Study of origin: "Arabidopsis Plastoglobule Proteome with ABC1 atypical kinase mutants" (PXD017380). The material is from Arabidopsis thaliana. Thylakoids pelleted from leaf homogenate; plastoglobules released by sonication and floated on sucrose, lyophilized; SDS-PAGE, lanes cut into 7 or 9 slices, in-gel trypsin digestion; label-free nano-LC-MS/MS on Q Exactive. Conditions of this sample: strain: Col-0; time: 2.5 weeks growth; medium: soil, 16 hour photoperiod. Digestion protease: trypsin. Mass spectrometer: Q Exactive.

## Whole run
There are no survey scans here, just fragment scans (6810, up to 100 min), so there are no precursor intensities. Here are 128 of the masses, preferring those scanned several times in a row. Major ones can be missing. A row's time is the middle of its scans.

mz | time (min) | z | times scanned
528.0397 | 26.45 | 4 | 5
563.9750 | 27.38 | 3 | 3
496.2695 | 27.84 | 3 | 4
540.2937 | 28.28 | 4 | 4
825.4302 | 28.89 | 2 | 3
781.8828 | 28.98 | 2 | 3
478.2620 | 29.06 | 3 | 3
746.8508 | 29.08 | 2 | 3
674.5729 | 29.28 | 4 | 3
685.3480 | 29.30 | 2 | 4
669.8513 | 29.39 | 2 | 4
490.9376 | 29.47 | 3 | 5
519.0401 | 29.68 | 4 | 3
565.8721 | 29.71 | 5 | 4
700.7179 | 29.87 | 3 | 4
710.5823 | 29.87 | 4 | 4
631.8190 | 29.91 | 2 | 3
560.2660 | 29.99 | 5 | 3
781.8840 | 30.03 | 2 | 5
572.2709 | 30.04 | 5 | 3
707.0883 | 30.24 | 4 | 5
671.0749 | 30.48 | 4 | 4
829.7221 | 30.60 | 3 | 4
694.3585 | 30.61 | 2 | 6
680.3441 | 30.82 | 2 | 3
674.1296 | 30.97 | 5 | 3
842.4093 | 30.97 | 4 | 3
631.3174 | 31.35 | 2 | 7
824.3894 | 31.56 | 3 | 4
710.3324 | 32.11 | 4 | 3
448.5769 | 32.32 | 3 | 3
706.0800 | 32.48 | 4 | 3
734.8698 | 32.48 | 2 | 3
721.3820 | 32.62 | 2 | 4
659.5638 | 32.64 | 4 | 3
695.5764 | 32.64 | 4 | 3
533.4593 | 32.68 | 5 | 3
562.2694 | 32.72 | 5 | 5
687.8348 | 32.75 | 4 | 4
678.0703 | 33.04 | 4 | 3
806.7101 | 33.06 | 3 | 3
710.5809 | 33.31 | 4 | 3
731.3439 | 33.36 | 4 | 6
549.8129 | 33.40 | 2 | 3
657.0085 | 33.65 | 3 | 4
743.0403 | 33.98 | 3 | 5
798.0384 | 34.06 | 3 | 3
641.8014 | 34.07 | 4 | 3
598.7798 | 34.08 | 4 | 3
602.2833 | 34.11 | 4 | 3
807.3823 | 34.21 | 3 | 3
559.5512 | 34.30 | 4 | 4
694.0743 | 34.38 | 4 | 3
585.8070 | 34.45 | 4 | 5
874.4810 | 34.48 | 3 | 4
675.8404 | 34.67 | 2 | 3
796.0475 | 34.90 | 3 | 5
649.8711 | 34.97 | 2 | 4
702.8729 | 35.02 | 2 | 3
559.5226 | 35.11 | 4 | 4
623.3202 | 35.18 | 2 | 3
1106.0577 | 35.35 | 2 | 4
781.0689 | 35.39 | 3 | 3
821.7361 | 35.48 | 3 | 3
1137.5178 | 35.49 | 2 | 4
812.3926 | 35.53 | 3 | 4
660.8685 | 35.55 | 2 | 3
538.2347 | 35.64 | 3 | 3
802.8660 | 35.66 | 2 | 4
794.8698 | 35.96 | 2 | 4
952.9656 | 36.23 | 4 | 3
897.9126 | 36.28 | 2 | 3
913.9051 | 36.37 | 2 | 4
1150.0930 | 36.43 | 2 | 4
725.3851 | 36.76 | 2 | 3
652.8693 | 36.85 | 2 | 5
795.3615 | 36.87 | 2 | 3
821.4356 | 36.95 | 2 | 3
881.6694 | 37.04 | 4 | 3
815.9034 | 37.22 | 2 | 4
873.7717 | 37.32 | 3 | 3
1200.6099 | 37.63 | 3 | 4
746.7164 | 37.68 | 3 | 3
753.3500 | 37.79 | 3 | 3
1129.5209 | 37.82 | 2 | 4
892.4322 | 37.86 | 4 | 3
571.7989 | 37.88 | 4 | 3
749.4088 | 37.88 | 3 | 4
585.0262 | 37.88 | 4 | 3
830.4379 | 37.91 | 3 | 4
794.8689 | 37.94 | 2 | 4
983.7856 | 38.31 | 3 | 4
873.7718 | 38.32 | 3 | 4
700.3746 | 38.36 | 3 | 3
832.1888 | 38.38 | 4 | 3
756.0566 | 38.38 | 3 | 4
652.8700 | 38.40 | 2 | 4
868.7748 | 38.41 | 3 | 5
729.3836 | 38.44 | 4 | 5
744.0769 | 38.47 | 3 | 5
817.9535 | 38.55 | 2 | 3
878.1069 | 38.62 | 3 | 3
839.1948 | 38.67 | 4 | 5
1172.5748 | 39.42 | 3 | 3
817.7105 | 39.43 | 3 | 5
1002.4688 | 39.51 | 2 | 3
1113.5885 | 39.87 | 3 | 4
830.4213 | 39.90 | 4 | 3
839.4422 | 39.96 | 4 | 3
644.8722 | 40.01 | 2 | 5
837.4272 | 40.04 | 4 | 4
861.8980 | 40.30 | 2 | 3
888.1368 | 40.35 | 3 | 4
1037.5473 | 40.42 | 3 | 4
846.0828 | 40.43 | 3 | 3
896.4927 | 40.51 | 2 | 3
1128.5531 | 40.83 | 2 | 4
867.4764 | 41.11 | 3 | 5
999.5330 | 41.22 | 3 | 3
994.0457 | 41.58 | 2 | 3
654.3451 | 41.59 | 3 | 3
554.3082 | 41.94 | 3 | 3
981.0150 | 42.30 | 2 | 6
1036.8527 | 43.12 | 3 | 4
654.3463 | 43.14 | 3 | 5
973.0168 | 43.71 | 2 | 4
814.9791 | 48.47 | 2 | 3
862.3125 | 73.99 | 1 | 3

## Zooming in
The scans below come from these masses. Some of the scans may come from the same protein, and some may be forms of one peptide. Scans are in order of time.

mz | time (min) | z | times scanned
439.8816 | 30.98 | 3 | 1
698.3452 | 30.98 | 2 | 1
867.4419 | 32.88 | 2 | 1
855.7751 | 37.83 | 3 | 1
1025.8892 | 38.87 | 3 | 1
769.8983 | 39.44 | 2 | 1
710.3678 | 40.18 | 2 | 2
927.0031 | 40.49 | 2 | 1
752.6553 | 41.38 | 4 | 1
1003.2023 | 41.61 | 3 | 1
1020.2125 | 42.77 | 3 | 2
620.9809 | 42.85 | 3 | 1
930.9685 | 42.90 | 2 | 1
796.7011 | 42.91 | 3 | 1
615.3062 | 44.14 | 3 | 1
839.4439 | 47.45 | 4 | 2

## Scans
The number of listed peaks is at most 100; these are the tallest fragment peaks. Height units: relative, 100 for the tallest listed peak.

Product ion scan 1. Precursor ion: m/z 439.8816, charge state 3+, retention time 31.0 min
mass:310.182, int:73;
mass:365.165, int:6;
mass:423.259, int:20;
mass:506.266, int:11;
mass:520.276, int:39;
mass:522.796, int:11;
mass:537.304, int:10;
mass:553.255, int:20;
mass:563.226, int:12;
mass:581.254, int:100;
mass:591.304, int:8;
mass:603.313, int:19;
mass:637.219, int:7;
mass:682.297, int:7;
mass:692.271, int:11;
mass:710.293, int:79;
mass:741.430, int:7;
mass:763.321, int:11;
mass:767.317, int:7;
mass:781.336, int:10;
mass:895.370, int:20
Call: AGISVEEANIYK with an aluminium ion in place of three protons (+23.958 Da) (unlocalised)
Reliability: possible, 40%
Protein: Elongation factor P (EF-P) family protein (At3g08740, A0A654F590), if the peptide is right
Fragment matches: 581.254 b_6, 710.293 b_7, 310.182 y_2, 520.276 y_4-NH3, 895.370 b_9, 553.255 a_6, 423.259 y_3, 692.271 b_7-H2O, 763.321 b_8-H2O, 537.304 y_4, 781.336 b_8, 591.304 y_5-NH3, 682.297 a_7

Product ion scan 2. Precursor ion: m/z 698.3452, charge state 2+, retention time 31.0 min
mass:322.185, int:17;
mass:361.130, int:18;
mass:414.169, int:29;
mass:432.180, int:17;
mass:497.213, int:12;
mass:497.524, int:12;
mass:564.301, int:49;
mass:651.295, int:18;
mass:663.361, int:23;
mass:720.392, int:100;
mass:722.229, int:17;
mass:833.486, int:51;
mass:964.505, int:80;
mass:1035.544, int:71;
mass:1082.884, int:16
Call: DSGTAMLGVGVSSSK
Reliability: probable, 90%
Protein: Cell division protein FtsZ homolog 1, chloroplastic (FTSZ1, Q42545)
Fragment matches: 720.392 y_8, 964.505 y_10, 1035.544 y_11, 833.486 y_9, 564.301 y_6, 414.169 b_5-H2O, 663.361 y_7, 361.130 b_4, 432.180 b_5

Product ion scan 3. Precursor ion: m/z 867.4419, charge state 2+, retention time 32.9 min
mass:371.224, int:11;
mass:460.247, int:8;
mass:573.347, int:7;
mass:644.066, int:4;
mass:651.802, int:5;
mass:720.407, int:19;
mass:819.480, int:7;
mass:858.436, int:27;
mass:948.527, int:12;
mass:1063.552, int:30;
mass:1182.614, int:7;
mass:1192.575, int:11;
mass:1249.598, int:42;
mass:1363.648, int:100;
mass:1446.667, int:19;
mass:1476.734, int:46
Call: EKINGEDEVFIGDIR
Reliability: confident, 99%
Protein: Uncharacterized protein At2g37660, chloroplastic (At2g37660, O80934)
Fragment matches: 1363.648 y_12, 1476.734 y_13, 1249.598 y_11, 1063.552 y_9, 858.436 precursor-H2O^2+, 720.407 y_6, 1446.667 b_13, 948.527 y_8, 1192.575 y_10, 371.224 b_3, 460.247 y_4, 819.480 y_7

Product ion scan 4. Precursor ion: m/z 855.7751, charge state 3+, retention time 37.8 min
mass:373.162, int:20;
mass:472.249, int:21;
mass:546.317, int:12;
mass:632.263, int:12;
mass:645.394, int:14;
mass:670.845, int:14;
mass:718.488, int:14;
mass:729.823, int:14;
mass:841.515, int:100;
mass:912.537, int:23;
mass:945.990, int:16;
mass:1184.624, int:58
Call: GSDLVFITAGM(+15.99)GGGTGSGAAPVVAQISK via the M+1 peak
Reliability: possible, 60%
Protein: Cell division protein FtsZ homolog 1, chloroplastic (FTSZ1, Q42545), if the peptide is right
Fragment matches: 841.515 y_8, 912.537 y_9, 472.249 b_5, 645.394 y_6, 546.317 y_5

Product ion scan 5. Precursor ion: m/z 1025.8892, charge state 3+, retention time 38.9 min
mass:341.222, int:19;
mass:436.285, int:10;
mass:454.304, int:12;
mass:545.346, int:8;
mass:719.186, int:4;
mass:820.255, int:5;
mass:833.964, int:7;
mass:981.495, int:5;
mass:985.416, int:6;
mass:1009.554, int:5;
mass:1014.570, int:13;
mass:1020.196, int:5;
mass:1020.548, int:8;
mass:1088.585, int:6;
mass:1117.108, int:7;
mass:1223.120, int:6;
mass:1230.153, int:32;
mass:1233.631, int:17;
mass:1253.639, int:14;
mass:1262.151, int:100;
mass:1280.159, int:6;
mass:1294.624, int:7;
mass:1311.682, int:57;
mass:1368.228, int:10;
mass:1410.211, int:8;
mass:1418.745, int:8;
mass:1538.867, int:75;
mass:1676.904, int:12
Call: QIVLVGSM(+15.99)GGTNINHPLNSIGNANILVWK
Reliability: probable, 90%
Protein: Uncharacterized protein At2g37660, chloroplastic (At2g37660, O80934)
Fragment matches: 1262.151 y_24^2+, 1538.867 y_14, 1311.682 y_25^2+, 1230.153 y_24-CH4SO^2+, 341.222 b_3, 1233.631 y_23^2+, 1253.639 y_24-NH3^2+, 1014.570 y_9, 454.304 b_4, 436.285 b_4-H2O, 1368.228 y_26^2+, 545.346 y_4, 1020.196 precursor-NH3^3+

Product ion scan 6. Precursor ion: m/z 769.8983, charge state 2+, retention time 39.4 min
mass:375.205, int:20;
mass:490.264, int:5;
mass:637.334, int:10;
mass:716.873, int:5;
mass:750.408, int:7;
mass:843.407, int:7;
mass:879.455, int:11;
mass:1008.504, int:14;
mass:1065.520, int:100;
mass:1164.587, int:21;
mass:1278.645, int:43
Call: FINVGEEIFVDTR
Reliability: confident, 99%
Protein: Elongation factor P (EF-P) family protein (At3g08740, A0A654F590)
Fragment matches: 1065.520 y_9, 1278.645 y_11, 1164.587 y_10, 375.205 b_3, 1008.504 y_8, 879.455 y_7, 637.334 y_5, 750.408 y_6, 490.264 y_4

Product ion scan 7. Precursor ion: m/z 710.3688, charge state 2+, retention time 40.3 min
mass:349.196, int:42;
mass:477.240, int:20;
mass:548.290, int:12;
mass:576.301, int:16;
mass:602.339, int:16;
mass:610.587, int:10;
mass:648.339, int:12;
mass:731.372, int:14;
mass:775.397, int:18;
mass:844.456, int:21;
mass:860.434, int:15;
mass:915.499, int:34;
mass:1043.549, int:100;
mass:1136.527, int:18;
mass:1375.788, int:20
Call: YGGVGAAIEYAVLH
Reliability: probable, 90%
Protein: Beta carbonic anhydrase 1, chloroplastic (BCA1, P27140)
Fragment matches: 1043.549 y_10, 915.499 y_8, 844.456 y_7, 602.339 y_5, 731.372 y_6

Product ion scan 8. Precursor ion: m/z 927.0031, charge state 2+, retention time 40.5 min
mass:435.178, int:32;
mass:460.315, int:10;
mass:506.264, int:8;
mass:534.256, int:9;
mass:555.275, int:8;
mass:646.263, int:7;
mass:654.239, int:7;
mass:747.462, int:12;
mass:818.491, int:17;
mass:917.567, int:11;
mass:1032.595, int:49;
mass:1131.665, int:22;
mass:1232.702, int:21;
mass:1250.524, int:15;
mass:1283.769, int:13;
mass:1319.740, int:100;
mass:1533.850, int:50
Call: GYVDVSTVDVASSILISK
Reliability: confident, 99%
Protein: Glyoxylate/succinic semialdehyde reductase 2, chloroplastic (GLYR2, F4I907)
Fragment matches: 1319.740 y_13, 1533.850 y_15, 1032.595 y_10, 1131.665 y_11, 1232.702 y_12, 818.491 y_8, 747.462 y_7, 917.567 y_9, 460.315 y_4, 534.256 b_5, 506.264 a_5

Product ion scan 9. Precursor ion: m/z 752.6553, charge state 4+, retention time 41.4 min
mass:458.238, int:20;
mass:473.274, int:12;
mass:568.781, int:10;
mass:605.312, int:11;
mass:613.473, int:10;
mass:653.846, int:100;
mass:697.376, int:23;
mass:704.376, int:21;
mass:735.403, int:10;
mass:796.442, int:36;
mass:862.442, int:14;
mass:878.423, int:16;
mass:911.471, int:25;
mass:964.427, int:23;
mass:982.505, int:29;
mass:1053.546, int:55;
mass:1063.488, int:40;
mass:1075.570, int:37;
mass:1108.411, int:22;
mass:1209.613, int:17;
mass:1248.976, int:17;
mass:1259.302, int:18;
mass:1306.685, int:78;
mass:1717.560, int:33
Call: LNPLVSSLSLYDIANTPGVAADVGHINTR
Reliability: probable, 90%
Protein: Malate dehydrogenase 1, mitochondrial (At1g53240, Q9ZP06) (or a close relative)
Fragment matches: 653.846 y_13^2+, 1306.685 y_13, 1053.546 y_10, 796.442 y_7, 982.505 y_9, 911.471 y_8, 697.376 y_6, 704.376 y_14^2+, 605.312 y_12^2+

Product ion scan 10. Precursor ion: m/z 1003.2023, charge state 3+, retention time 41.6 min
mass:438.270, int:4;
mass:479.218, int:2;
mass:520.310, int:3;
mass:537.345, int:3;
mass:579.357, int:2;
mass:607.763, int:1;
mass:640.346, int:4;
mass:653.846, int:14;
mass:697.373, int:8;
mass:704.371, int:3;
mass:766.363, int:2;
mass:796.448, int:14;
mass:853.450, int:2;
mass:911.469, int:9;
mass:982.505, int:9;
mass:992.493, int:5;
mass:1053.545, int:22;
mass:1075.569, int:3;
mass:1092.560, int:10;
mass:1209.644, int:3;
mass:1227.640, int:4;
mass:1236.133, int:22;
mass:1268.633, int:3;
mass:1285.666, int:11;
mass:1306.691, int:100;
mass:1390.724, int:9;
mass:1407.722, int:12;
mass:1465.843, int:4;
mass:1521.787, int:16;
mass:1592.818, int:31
The same neutral mass as scan 9, in a different charge state and at about the same time. Shared peaks include that scan's y_6, y_7, y_8, y_9, y_10, y_13, y_13^2+ and y_14^2+.
Call: LNPLVSSLSLYDIANTPGVAADVGHINTR
Reliability: confident, 99%
Protein: Malate dehydrogenase 1, mitochondrial (At1g53240, Q9ZP06) (or a close relative)
Fragment matches: 1306.691 y_13, 1592.818 y_16, 1053.545 y_10, 1236.133 y_24^2+, 1521.787 y_15, 653.846 y_13^2+, 796.448 y_7, 1407.722 y_14, 1285.666 y_25^2+, 1092.560 y_21^2+, 982.505 y_9, 1390.724 y_27^2+, 911.469 y_8, 697.373 y_6, 992.493 y_19^2+, 438.270 b_4, 1227.640 y_24-NH3^2+, 640.346 y_5, 1209.644 y_12, 704.371 y_14^2+, 520.310 b_5-NH3, 537.345 b_5, 853.450 y_17^2+

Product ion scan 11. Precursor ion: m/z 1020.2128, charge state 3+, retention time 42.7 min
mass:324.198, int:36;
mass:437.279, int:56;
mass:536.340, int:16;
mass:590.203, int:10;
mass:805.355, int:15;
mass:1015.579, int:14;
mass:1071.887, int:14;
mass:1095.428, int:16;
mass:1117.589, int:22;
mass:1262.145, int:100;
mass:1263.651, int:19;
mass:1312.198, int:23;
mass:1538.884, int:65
Against scan 5, the neutral mass is about 17.03 Da lighter. The peaks in common include that scan's y_14 and y_24^2+. Shifted by that mass: that scan's b_3 to 324.198, b_4 to 437.279.
Call: (-17.03)-QIVLVGSM(+15.99)GGTNINHPLNSIGNANILVWK
Reliability: possible, 60%
Protein: Uncharacterized protein At2g37660, chloroplastic (At2g37660, O80934), if the peptide is right
Fragment matches: 1262.145 y_24^2+, 1538.884 y_14, 437.279 b_4, 324.198 b_3, 536.340 b_5

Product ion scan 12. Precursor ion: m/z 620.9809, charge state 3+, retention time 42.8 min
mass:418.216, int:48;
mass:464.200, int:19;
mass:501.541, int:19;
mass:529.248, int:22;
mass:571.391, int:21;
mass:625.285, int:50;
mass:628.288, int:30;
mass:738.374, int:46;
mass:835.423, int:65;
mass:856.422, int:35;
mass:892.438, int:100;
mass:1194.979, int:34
Call: NGVEEVLDLGPLSDFEK
Reliability: probable, 90%
Protein: Malate dehydrogenase 1, mitochondrial (At1g53240, Q9ZP06) (or a close relative)
Fragment matches: 892.438 y_8, 835.423 y_7, 625.285 y_5, 418.216 y_7^2+, 738.374 y_6, 628.288 b_6

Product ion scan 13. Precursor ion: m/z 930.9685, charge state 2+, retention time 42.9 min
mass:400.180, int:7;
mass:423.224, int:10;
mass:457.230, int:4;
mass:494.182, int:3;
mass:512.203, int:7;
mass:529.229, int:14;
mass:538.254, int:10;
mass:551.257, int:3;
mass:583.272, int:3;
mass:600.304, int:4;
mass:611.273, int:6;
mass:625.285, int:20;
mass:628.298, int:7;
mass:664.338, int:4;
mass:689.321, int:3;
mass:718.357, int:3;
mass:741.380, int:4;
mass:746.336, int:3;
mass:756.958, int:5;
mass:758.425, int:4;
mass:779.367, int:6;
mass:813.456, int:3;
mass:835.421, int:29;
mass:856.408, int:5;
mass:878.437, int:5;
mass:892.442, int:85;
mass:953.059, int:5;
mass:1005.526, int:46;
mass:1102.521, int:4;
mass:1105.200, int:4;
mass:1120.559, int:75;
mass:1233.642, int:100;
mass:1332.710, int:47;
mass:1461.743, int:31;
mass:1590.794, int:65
Same neutral mass as scan 12, in a different charge state and at about the same time. The peaks in common include scan 12's b_6, y_5, y_7 and y_8.
Call: NGVEEVLDLGPLSDFEK
Reliability: confident, 99%
Protein: Malate dehydrogenase 1, mitochondrial (At1g53240, Q9ZP06) (or a close relative)
Fragment matches: 1233.642 y_11, 892.442 y_8, 1120.559 y_10, 1590.794 y_14, 1332.710 y_12, 1005.526 y_9, 1461.743 y_13, 835.421 y_7, 625.285 y_5, 529.229 b_5, 423.224 y_3, 538.254 y_4, 628.298 b_6, 512.203 b_5-NH3, 400.180 b_4, 611.273 b_6-NH3, 856.408 b_8, 457.230 internal VEEV, 600.304 a_6, 741.380 b_7, 689.321 internal PLSDFE

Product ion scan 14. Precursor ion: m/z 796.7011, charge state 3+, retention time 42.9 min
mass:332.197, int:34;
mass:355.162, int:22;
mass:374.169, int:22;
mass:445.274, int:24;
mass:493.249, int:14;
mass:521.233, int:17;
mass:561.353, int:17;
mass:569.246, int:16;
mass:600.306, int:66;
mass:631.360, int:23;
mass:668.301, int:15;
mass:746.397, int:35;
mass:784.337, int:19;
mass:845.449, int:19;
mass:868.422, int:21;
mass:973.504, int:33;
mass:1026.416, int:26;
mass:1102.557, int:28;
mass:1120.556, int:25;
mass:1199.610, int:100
Call: PEFFFDDGAYPEQVDWIGQK
Reliability: confident, 99%
Protein: Uncharacterized protein At2g37660, chloroplastic (At2g37660, O80934)
Fragment matches: 1199.610 y_10, 600.306 y_10^2+, 746.397 y_6, 332.197 y_3, 973.504 y_8, 1102.557 y_9, 1026.416 b_9, 445.274 y_4, 631.360 y_5, 374.169 b_3, 355.162 internal PEQ, 845.449 y_7, 521.233 b_4, 668.301 b_5

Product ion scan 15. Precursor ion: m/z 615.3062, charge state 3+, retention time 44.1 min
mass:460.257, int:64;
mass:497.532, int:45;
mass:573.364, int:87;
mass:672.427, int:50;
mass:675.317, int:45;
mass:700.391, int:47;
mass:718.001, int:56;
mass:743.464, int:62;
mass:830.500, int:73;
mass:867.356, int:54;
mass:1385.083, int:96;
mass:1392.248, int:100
Call: SYGLSDEDFSAVIEALK
Reliability: probable, 90%
Protein: Glyoxylate/succinic semialdehyde reductase 2, chloroplastic (GLYR2, F4I907)
Fragment matches: 573.364 y_5, 830.500 y_8, 743.464 y_7, 672.427 y_6

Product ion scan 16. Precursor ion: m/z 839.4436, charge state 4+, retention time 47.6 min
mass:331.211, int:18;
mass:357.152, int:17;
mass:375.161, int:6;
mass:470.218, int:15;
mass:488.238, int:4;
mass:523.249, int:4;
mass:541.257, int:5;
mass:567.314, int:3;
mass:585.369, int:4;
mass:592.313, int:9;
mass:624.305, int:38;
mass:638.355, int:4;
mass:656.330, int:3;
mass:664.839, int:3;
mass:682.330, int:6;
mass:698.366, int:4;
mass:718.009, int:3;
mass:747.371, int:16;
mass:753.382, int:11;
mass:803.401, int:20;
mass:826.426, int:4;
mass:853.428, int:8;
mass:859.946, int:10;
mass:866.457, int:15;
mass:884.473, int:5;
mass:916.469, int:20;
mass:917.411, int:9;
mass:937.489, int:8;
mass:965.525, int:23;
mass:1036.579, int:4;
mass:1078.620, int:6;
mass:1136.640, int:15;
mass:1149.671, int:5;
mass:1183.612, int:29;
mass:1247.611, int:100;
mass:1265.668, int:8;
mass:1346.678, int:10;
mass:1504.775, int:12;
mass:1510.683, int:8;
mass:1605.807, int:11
Call: DTASIAPAVEGIDALVILTSAVPQM(+15.99)KPGFDPSK
Reliability: probable, 90%
Protein: Uncharacterized protein At2g37660, chloroplastic (At2g37660, O80934)
Fragment matches: 1247.611 y_11, 624.305 y_11^2+, 1183.612 y_11-CH4SO, 916.469 y_17^2+, 803.401 y_15^2+, 747.371 y_7, 470.218 b_5-H2O, 1504.775 y_14, 1605.807 y_15, 859.946 y_16^2+, 1346.678 y_12, 592.313 y_11-CH4SO^2+, 541.257 b_6-H2O, 488.238 b_5, 826.426 b_9, 567.314 internal PAVEGI, 656.330 b_7, 664.839 y_12-H2O^2+

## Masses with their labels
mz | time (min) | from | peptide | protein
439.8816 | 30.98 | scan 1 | AGISVEEANIYK plus an aluminium ion in place of three protons (+23.958 Da), site not determined (only a guess) | Elongation factor P (EF-P) family protein (A0A654F590), if the peptide is right
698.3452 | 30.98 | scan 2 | DSGTAMLGVGVSSSK | FTSZ1
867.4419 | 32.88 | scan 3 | EKINGEDEVFIGDIR | At2g37660
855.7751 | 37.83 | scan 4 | GSDLVFITAGM(+15.99)GGGTGSGAAPVVAQISK via the M+1 peak (uncertain) | FTSZ1, if the peptide is right
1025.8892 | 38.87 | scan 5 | QIVLVGSM(+15.99)GGTNINHPLNSIGNANILVWK | At2g37660
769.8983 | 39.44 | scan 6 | FINVGEEIFVDTR | Elongation factor P (EF-P) family protein (A0A654F590)
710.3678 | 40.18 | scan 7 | YGGVGAAIEYAVLH | BCA1
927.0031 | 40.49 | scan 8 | GYVDVSTVDVASSILISK | GLYR2
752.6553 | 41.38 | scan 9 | LNPLVSSLSLYDIANTPGVAADVGHINTR | At1g53240 (or a close relative)
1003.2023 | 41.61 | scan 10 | LNPLVSSLSLYDIANTPGVAADVGHINTR | At1g53240 (or a close relative)
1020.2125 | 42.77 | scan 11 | (-17.03)-QIVLVGSM(+15.99)GGTNINHPLNSIGNANILVWK (uncertain) | At2g37660, if the peptide is right
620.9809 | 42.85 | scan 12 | NGVEEVLDLGPLSDFEK | At1g53240 (or a close relative)
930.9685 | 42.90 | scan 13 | NGVEEVLDLGPLSDFEK | At1g53240 (or a close relative)
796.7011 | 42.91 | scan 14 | PEFFFDDGAYPEQVDWIGQK | At2g37660
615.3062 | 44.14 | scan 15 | SYGLSDEDFSAVIEALK | GLYR2
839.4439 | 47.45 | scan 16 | DTASIAPAVEGIDALVILTSAVPQM(+15.99)KPGFDPSK | At2g37660

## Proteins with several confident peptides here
- Scans 3, 5, 14 and 16: 4 peptides of Uncharacterized protein At2g37660, chloroplastic (At2g37660, O80934). These scans cover residues 116-163, 167-186 and 199-227 of its 325 residues. Scan 11 may belong here too.
- Scans 8 and 15: 2 peptides of Glyoxylate/succinic semialdehyde reductase 2, chloroplastic (GLYR2, F4I907). These scans cover residues 155-172 and 335-351 of its 358 residues.
- Scans 9, 10, 12 and 13: 2 peptides of Malate dehydrogenase 1, mitochondrial (At1g53240, Q9ZP06). These scans cover residues 51-79 and 302-318 of its 341 residues. Each could also come from a close relative.